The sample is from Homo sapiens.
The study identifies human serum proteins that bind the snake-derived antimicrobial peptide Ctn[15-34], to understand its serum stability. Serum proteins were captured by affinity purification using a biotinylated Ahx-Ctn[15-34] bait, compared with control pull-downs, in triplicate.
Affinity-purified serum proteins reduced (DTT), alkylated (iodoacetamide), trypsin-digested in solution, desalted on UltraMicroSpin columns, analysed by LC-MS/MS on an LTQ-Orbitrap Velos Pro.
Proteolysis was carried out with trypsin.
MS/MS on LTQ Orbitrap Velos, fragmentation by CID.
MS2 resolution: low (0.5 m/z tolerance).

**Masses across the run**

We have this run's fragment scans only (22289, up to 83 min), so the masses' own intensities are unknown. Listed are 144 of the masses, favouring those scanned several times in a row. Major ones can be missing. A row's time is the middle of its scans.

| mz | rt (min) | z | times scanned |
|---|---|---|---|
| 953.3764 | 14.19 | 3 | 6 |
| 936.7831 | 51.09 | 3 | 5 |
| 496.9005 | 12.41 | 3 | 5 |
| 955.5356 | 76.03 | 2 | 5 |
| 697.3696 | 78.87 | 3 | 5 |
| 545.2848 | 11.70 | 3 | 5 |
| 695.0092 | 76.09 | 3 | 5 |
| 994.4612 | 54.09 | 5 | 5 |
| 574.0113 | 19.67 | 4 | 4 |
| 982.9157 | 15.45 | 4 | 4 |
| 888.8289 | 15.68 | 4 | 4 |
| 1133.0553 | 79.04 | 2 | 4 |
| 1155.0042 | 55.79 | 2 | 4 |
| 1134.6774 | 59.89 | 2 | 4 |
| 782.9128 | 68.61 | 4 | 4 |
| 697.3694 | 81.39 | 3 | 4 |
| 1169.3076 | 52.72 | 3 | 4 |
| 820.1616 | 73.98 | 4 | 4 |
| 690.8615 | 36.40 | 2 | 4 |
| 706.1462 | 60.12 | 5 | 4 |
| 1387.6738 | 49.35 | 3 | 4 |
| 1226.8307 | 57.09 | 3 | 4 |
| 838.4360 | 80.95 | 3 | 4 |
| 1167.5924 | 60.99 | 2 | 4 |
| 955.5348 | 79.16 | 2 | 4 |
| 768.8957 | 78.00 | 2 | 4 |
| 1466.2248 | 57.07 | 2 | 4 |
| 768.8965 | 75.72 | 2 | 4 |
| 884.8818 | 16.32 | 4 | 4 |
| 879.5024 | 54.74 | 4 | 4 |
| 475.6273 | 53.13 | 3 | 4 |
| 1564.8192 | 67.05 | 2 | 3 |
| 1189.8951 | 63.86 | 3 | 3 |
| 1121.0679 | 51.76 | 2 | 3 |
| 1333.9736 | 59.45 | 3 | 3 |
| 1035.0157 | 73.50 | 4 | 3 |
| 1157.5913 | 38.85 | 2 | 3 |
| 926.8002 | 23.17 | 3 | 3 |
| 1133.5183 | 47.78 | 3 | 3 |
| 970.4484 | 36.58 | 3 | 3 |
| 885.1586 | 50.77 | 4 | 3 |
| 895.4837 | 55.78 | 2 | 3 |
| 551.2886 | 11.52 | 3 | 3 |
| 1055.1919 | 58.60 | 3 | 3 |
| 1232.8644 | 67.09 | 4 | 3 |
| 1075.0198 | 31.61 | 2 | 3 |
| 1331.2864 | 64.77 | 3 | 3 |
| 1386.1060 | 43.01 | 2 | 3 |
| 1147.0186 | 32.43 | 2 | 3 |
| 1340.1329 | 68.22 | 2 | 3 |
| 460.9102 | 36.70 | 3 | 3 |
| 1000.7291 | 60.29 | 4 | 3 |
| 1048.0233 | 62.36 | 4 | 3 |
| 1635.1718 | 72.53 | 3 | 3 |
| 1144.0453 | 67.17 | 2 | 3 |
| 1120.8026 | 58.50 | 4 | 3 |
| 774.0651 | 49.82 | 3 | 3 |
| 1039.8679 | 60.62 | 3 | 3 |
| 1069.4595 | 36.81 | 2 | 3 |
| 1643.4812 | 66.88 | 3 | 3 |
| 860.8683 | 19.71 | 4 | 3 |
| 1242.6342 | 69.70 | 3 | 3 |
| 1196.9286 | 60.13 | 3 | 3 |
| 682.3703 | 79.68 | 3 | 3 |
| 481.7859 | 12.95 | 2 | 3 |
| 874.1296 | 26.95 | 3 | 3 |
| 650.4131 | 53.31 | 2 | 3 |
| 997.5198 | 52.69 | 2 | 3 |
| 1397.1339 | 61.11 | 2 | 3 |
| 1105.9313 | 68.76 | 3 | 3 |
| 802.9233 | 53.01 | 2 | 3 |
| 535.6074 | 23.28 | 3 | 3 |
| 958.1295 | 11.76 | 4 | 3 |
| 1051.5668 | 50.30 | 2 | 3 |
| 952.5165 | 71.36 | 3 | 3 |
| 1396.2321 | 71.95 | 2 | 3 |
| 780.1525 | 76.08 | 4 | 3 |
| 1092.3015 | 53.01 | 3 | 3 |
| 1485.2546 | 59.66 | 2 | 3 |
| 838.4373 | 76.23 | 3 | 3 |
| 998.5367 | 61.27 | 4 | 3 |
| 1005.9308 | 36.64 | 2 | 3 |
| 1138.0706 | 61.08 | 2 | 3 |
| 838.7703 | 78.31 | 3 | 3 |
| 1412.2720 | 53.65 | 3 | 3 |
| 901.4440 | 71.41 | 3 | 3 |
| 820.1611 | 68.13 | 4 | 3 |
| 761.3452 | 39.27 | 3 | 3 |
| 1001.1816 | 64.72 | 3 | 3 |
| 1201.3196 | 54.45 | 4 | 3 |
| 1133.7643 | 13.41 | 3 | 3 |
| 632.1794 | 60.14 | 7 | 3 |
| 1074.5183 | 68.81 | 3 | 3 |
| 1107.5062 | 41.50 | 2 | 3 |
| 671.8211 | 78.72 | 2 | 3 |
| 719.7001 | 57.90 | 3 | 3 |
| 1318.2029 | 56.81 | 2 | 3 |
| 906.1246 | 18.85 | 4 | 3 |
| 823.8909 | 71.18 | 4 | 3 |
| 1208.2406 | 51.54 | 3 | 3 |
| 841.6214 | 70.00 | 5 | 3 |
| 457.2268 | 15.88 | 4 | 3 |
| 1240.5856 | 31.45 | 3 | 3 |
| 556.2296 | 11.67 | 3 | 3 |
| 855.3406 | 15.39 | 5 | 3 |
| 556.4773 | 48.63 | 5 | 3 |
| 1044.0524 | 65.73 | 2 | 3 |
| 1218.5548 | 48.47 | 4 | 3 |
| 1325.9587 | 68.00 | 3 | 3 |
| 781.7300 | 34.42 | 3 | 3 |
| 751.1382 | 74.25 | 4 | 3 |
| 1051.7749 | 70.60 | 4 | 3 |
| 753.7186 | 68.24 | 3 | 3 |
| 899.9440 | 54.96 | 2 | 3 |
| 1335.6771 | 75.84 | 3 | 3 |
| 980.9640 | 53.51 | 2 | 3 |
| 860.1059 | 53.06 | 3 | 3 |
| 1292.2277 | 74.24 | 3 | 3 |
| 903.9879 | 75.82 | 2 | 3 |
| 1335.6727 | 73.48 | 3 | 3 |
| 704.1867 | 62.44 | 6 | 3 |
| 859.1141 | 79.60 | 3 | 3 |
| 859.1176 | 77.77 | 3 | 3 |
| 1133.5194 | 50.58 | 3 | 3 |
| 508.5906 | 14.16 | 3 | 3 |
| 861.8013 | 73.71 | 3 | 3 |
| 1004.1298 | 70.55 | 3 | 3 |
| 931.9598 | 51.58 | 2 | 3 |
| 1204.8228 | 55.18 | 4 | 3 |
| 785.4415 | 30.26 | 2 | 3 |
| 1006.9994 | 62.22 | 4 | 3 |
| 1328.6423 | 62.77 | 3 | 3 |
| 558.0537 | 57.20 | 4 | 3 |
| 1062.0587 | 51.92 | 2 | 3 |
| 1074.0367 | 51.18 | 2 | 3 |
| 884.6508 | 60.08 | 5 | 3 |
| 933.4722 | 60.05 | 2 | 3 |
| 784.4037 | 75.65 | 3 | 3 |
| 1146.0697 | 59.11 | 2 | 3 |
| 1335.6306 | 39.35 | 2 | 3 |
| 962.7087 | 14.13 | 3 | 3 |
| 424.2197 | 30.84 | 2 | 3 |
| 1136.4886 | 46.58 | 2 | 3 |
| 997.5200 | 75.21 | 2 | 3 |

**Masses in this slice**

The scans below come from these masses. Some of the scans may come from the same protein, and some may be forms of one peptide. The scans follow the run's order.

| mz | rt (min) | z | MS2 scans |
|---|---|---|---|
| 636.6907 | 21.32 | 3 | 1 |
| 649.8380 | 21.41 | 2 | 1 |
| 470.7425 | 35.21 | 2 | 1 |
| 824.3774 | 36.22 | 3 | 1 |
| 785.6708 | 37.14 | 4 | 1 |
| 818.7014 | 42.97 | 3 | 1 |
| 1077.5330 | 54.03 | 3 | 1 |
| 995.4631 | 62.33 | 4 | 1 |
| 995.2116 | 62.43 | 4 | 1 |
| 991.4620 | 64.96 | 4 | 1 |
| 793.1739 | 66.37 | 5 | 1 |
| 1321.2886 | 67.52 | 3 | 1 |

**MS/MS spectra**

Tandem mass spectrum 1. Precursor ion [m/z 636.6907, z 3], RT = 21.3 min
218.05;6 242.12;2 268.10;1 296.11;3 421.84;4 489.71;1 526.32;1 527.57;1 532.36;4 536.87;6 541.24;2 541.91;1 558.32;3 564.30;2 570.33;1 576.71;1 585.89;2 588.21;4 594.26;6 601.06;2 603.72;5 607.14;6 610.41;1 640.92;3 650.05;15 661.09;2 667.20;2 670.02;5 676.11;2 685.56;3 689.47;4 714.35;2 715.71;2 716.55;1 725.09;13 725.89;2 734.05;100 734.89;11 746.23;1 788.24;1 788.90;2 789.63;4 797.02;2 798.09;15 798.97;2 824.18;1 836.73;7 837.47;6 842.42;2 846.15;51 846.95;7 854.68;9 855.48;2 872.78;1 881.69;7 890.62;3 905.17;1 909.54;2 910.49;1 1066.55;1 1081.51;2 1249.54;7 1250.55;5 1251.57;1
Shortlist:
1. VTIKPAPETEKRPQDAK	99%
Source protein: Complement C3 (C3, P01024)
Fragment matches: y2 (218.05) | y7(2+) (421.84) | y9(2+) (536.87) | y5-17 (541.24) | y5 (558.32) | y11(2+) (650.05) | b12(2+) (676.11) | y12(2+) (685.56) | b7-18 (689.47) | y13(2+) (734.05) | y14(2+) (798.09) | y7 (842.42) | b15(2+) (846.15) | y15(2+) (854.68) | b16(2+) (881.69) | b10 (1066.55)

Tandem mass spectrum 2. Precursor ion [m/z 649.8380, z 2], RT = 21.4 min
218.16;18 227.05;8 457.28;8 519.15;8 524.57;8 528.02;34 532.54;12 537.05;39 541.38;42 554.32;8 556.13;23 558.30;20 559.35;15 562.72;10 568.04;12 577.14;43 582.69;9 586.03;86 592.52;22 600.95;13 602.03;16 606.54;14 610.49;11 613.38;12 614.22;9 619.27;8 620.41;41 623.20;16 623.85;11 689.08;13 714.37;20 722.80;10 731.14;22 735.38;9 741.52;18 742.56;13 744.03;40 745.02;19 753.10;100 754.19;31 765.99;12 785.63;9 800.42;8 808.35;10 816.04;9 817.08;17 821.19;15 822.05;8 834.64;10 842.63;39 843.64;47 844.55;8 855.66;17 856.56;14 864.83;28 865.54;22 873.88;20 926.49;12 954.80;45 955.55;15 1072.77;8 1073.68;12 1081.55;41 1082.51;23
Relative to scan 1, this peptide measures about 609.39 Da lighter. Shared peaks include that scan's y2, y5, y7 and y9(2+). Moved by the same mass, divided by the ion's charge: that scan's b10 to 457.28 (b4 here), b15(2+) to 541.38 (b9(2+) here).
Shortlist:
1. PETEKRPQDAK	99%
Source protein: Complement C3 (C3, P01024)
Fragment matches: y2 (218.16) | b2 (227.05) | b4 (457.28) | y9(2+) (537.05) | b9(2+) (541.38) | y5 (558.30) | y6 (714.37) | b6 (741.52) | y7 (842.63) | y9 (1072.77) | b9 (1081.55) | b9+i (1082.51)

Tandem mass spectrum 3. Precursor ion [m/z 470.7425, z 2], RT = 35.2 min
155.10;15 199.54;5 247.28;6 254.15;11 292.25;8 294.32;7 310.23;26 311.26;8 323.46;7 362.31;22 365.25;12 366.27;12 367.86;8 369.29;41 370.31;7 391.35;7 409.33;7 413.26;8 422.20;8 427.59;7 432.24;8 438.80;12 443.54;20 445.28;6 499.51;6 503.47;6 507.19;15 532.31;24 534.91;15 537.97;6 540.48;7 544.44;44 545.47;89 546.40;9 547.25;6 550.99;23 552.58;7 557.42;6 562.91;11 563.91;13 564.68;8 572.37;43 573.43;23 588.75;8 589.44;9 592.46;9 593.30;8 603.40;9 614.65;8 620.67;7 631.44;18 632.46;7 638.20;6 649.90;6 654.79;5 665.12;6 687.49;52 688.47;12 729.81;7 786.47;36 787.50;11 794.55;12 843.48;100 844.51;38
Shortlist:
1. PGVDYVYK	99%
Source protein: Complement C3 (C3, P01024)
Fragment matches: b2 (155.10) | b3 (254.15) | y2-18 (292.25) | y2 (310.23) | b4 (369.29) | b4+i (370.31) | y3-18 (391.35) | y3 (409.33) | y7(2+) (422.20) | b5 (532.31) | y4 (572.37) | a6 (603.40) | b6 (631.44) | b6+i (632.46) | y5 (687.49) | y5+i (688.47) | y6 (786.47) | y6+i (787.50) | b7 (794.55) | y7 (843.48) | y7+i (844.51)

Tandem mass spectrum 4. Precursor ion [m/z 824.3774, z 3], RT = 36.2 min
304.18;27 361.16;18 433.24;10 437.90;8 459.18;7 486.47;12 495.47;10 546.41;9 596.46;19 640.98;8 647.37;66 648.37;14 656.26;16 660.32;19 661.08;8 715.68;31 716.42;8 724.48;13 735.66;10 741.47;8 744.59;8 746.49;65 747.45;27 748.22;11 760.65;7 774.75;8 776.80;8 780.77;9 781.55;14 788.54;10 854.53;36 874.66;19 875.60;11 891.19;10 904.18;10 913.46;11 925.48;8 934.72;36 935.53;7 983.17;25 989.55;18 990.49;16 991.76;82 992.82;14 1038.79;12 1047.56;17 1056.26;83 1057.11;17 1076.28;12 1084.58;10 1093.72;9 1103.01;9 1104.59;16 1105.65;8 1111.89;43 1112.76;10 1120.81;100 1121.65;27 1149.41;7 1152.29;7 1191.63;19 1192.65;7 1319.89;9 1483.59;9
Shortlist:
1. C(+57.02)AEENC(+57.02)FIQKSDDKVTLEER	99%
Source protein: Complement C3 (C3, P01024)
Fragment matches: y2 (304.18) | b3 (361.16) | y3 (433.24) | y7(2+) (437.90) | y8(2+) (495.47) | y4 (546.41) | y10(2+) (596.46) | b10(2+) (640.98) | y5 (647.37) | y5+i (648.37) | y11(2+) (660.32) | y12(2+) (724.48) | y6 (746.49) | y6+i (747.45) | y14(2+) (854.53) | y7 (874.66) | y7+i (875.60) | b15-18(2+) (904.18) | y15-18(2+) (925.48) | y15(2+) (934.72) | y8 (989.55) | y16(2+) (991.76) | y17(2+) (1056.26) | b18(2+) (1084.58) | y9 (1104.59) | y9+i (1105.65) | y18(2+) (1120.81) | b19(2+) (1149.41) | y10 (1191.63) | y10+i (1192.65)

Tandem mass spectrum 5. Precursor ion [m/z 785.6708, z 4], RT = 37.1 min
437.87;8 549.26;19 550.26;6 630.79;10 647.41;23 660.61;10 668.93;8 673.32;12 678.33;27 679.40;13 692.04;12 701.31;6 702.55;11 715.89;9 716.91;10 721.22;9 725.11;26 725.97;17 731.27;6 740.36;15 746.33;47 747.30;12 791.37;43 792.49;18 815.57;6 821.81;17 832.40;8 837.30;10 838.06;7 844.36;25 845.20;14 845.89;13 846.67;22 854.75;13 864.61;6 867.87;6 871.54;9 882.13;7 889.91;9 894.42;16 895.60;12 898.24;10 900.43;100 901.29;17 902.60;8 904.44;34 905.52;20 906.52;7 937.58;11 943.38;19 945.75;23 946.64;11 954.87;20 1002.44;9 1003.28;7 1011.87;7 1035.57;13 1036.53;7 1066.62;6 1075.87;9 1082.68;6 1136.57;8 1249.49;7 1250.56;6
Shortlist:
1. VTIKPAPETEKRPQDAKNTMILEIC(+57.02)TR	99%
Source protein: Complement C3 (C3, P01024)
Fragment matches: y4 (549.26) | y4+i (550.26) | y5 (678.33) | y5+i (679.40) | b20(3+) (746.33) | y6 (791.37) | y6+i (792.49) | y21(3+) (844.36) | b15(2+) (845.89) | y22(3+) (867.87) | y23(3+) (900.43) | y7 (904.44) | y7+i (905.52) | b9 (937.58) | b17(2+) (945.75) | b18(2+) (1002.44) | y8 (1035.57) | y8+i (1036.53) | b10 (1066.62) | y9 (1136.57)

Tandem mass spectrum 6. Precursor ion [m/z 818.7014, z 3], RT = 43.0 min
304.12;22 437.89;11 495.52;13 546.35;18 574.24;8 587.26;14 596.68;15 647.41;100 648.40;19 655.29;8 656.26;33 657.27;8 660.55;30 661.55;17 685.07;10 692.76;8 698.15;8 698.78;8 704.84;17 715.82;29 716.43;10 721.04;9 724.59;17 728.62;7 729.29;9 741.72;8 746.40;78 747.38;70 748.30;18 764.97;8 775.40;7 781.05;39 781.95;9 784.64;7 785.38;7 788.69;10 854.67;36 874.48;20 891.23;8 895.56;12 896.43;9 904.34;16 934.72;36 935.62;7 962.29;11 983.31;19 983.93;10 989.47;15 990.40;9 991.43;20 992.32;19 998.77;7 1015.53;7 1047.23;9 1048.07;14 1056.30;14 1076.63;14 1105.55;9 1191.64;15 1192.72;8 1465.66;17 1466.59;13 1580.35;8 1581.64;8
Relative to scan 4, the neutral mass is about 17.03 Da lighter. Recurring here: scan 4's y10, y10(2+), y11(2+), y12(2+), y14(2+), y15(2+), y16(2+) and y17(2+).
Shortlist:
1. C(+39.99)AEENC(+57.02)FIQKSDDKVTLEER	70%
Source protein: Complement C3 (C3, P01024), if the peptide is right
Fragment matches: y2 (304.12) | y7(2+) (437.89) | y8(2+) (495.52) | y4 (546.35) | b5 (587.26) | y10(2+) (596.68) | y5 (647.41) | y5+i (648.40) | y11(2+) (660.55) | y12(2+) (724.59) | b6-18 (729.29) | y6 (746.40) | y13(2+) (781.05) | y14(2+) (854.67) | y7 (874.48) | b15-18(2+) (895.56) | b15(2+) (904.34) | y15(2+) (934.72) | y8 or b8-18 (989.47) | y16(2+) (991.43) | y17-18(2+) (1047.23) | y17(2+) (1056.30) | y10 (1191.64) | y10+i (1192.72) | b12 (1465.66) | b12+i (1466.59)

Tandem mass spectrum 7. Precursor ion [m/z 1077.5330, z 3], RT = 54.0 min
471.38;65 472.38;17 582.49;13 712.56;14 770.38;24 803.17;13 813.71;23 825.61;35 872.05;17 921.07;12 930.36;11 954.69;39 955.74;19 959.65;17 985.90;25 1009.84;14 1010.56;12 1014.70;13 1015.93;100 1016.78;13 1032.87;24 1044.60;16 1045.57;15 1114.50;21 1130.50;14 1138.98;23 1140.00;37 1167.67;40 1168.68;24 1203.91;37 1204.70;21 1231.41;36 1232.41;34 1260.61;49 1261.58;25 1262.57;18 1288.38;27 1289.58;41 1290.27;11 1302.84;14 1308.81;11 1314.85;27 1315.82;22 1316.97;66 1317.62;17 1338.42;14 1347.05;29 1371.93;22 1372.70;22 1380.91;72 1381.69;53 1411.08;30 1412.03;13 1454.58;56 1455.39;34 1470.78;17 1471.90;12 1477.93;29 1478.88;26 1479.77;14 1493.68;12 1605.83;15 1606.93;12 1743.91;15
Shortlist:
1. VSHSEDDC(+57.02)LAFKVHQYFNVELIQPGAVK	99%
Source protein: Complement C3 (C3, P01024)
Fragment matches: y5 (471.38) | y5+i (472.38) | y7 (712.56) | b7 (770.38) | b14(2+) (813.71) | y8 (825.61) | y15(2+) (872.05) | b8 (930.36) | y9 (954.69) | y9+i (955.74) | y17(2+) (985.90) | y26(3+) (1015.93) | b17(2+) (1032.87) | y27(3+) (1044.60) | b10 (1114.50) | b19(2+) (1138.98) | y11 (1167.67) | y11+i (1168.68) | b20(2+) (1203.91) | y21(2+) (1231.41) | y12 (1314.85) | y12+i (1315.82) | b22(2+) (1316.97) | b23-18(2+) (1371.93) | b12-17 (1372.70) | b23(2+) (1380.91) | y24(2+) (1411.08) | y25(2+) (1454.58) | b13-18 (1470.78) | b13-18+i (1471.90) | y13 (1477.93) | y13+i (1478.88) | b26(2+) (1493.68) | y14 (1605.83) | y14+i (1606.93)

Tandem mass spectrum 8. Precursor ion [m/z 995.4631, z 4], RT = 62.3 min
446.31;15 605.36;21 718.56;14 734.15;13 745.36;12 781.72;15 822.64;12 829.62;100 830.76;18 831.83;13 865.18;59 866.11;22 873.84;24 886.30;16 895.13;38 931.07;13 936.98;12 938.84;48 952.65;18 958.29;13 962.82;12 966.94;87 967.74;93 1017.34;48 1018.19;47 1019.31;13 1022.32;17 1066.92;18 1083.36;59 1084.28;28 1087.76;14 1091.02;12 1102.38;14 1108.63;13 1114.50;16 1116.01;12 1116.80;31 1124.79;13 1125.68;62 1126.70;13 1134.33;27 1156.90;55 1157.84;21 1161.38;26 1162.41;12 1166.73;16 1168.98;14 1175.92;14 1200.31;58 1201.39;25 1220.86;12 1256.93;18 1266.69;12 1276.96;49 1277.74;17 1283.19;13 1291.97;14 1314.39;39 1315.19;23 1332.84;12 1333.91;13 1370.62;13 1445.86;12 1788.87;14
Shortlist:
1. YRGDQDATMSILDISM(+15.99)MTGFAPDTDDLKQLAN(+0.98)GVDR picked at isotope +1	85%
Source protein: Complement C3 (C3, P01024)
Fragment matches: y4 (446.31) | b13(2+) (734.15) | y7 (745.36) | y15(2+) (829.62) | y16(2+) (865.18) | y17(2+) (938.84) | y18(2+) (966.94) | y19(2+) (1017.34) | y20(2+) (1083.36) | y10 (1114.50) | b20(2+) (1125.68) | y21(2+) (1156.90) | b21(2+) (1161.38) | y22(2+) (1200.31) | y23(2+) (1256.93) | y24(2+) (1314.39) | y25(2+) (1370.62) | y13 (1445.86)

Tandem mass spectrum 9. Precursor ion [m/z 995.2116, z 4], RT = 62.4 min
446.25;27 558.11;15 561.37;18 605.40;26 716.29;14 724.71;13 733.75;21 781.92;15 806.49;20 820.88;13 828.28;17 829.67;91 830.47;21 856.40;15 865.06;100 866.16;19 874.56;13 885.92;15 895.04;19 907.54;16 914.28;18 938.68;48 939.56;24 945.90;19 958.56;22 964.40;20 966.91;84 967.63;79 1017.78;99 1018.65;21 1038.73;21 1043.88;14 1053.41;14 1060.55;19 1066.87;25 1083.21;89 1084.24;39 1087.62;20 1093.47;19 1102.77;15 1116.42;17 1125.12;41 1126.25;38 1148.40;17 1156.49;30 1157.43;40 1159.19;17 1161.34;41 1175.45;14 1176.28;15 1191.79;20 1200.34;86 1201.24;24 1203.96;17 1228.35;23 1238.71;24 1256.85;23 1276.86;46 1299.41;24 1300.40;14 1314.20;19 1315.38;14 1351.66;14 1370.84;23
Shortlist:
1. YRGDQDATMSILDISM(+15.99)MTGFAPDTDDLKQLAN(+0.98)GVDR	65%
2. YRGDQDATMSILDISMM(+15.99)TGFAPDTDDLKQLAN(+0.98)GVDR	30%
Source protein: Complement C3 (C3, P01024)
Fragment matches for the leading candidate: y4 (446.25) | y10(2+) (558.11) | y5 (561.37) | b13(2+) (733.75) | b7 (806.49) | y15(2+) (829.67) | y8-17 (856.40) | y16(2+) (865.06) | b8 or b16(2+) (907.54) | y25(3+) (914.28) | y17(2+) (938.68) | y18(2+) (966.91) | y19(2+) (1017.78) | y20(2+) (1083.21) | b30(3+) or b20-18(2+) (1116.42) | y21(2+) (1156.49) | b21(2+) (1161.34) | y22(2+) (1200.34) | b11 (1238.71) | y23(2+) (1256.85) | y24(2+) (1314.20) | b12 (1351.66) | y25(2+) (1370.84)

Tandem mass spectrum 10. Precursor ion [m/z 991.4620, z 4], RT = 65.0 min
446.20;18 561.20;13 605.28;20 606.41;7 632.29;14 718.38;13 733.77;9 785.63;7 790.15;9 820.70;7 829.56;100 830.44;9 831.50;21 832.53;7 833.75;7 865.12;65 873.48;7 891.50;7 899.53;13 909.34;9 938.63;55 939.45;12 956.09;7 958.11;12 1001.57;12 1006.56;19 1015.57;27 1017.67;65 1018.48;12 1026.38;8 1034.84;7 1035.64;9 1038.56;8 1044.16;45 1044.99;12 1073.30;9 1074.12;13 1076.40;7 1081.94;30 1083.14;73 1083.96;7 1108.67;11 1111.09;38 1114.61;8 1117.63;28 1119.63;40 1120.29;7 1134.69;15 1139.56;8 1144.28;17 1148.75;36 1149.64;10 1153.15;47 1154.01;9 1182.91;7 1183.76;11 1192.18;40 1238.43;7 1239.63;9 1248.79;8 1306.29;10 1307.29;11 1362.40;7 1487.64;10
Shortlist:
1. YRGDQDATMSILDISMMTGFAPDTDDLKQLAN(+0.98)GVDR picked at isotope +1	90%
Source protein: Complement C3 (C3, P01024)
Fragment matches: y4 (446.20) | y5 (561.20) | y6 (632.29) | b13(2+) (733.77) | y15(2+) (829.56) | b15(2+) (833.75) | y16(2+) (865.12) | y8 (873.48) | b16(2+) (899.53) | y17(2+) (938.63) | y18-18(2+) (958.11) | y9 (1001.57) | b18-18(2+) (1006.56) | b18(2+) (1015.57) | y19(2+) (1017.67) | b19-18(2+) (1034.84) | b9 (1038.56) | b19(2+) (1044.16) | b29(3+) (1073.30) | y20-18(2+) (1074.12) | y20(2+) (1083.14) | b20-18(2+) (1108.67) | b30(3+) (1111.09) | y10 (1114.61) | b20(2+) (1117.63) | b31(3+) (1134.69) | y21-18(2+) (1139.56) | y21(2+) (1148.75) | b21(2+) (1153.15) | y22(2+) (1192.18) | b11 (1238.43) | y23-18(2+) (1239.63) | y23(2+) (1248.79) | y24(2+) (1306.29)

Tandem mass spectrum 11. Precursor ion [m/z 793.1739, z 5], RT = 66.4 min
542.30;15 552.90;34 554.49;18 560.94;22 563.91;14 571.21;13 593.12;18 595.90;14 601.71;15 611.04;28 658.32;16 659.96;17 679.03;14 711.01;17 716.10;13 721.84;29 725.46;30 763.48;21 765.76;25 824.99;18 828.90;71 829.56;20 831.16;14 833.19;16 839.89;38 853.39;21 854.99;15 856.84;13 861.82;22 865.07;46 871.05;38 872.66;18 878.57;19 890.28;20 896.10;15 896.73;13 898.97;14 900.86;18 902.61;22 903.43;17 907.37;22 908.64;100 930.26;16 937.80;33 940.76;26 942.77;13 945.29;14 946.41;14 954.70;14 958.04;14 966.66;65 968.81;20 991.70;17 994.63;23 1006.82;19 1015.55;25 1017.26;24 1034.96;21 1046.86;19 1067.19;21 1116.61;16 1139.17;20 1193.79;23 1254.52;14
Shortlist:
1. YRGDQDATMSILDISMMTGFAPDTDDLKQLANGVDR picked at isotope +1	35%
Source protein: Complement C3 (C3, P01024), if the peptide is right
Fragment matches: y5-18 (542.30) | y15(2+) (828.90) | y24(3+) (871.05) | b8 (907.37) | y25(3+) (908.64) | y18(2+) (966.66) | b18(2+) (1015.55) | y19(2+) (1017.26)

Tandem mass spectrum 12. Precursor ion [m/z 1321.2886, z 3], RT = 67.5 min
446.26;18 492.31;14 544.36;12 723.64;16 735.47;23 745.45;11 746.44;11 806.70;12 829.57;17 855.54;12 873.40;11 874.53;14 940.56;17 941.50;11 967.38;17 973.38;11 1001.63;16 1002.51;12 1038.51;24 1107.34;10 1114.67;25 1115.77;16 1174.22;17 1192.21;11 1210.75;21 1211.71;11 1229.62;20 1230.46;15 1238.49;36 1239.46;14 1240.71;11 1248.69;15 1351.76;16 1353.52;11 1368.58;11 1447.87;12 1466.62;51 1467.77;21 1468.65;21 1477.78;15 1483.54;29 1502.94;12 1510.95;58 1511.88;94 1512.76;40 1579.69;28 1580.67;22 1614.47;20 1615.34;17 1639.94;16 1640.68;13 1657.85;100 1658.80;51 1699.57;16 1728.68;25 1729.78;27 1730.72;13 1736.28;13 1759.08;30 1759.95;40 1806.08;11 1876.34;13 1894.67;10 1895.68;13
Shortlist:
1. YRGDQDATMSILDISMMTGFAPDTDDLKQLAN(+0.98)GVDR	85%
Source protein: Complement C3 (C3, P01024)
Fragment matches: y4 (446.26) | b4 (492.31) | y13(2+) (723.64) | y7 (745.45) | y15(2+) (829.57) | y8 (873.40) | y18(2+) (967.38) | y9 (1001.63) | y9+i (1002.51) | b9 (1038.51) | y10 (1114.67) | y10+i (1115.77) | y22(2+) or b33(3+) (1192.21) | y11 (1229.62) | y11+i (1230.46) | b11 (1238.49) | b11+i (1239.46) | y23(2+) (1248.69) | b12 (1351.76) | b13 (1466.62) | b13+i (1467.77) | b14 (1579.69) | b14+i (1580.67) | y30(2+) (1614.47) | y15 (1657.85) | y15+i (1658.80) | y32(2+) (1736.28) | b32(2+) (1759.08) | b35(2+) (1894.67)

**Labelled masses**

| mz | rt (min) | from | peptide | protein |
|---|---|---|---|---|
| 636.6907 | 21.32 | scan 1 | VTIKPAPETEKRPQDAK | C3 |
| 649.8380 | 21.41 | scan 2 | PETEKRPQDAK | C3 |
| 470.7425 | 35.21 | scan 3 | PGVDYVYK | C3 |
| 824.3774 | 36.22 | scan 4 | C(+57.02)AEENC(+57.02)FIQKSDDKVTLEER | C3 |
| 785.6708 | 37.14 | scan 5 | VTIKPAPETEKRPQDAKNTMILEIC(+57.02)TR | C3 |
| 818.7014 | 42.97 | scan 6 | C(+39.99)AEENC(+57.02)FIQKSDDKVTLEER (uncertain) | C3, if the peptide is right |
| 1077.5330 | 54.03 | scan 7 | VSHSEDDC(+57.02)LAFKVHQYFNVELIQPGAVK | C3 |
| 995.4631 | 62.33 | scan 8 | YRGDQDATMSILDISM(+15.99)MTGFAPDTDDLKQLAN(+0.98)GVDR picked at isotope +1 | C3 |
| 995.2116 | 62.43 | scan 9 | YRGDQDATMSILDISM(+15.99)MTGFAPDTDDLKQLAN(+0.98)GVDR (site uncertain) | C3 |
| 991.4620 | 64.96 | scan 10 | YRGDQDATMSILDISMMTGFAPDTDDLKQLAN(+0.98)GVDR picked at isotope +1 | C3 |
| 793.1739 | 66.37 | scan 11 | YRGDQDATMSILDISMMTGFAPDTDDLKQLANGVDR picked at isotope +1 (only a guess) | C3, if the peptide is right |
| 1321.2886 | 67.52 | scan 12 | YRGDQDATMSILDISMMTGFAPDTDDLKQLAN(+0.98)GVDR | C3 |

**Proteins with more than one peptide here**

- Scans 1, 2, 3, 4, 5, 7, 8, 9, 10 and 12: 7 peptides of Complement C3 (C3, P01024). These scans cover residues 1365-1427, 1451-1478, 1513-1532 and 1539-1546 of its 1663 residues. Scans 6 and 11 may belong here too.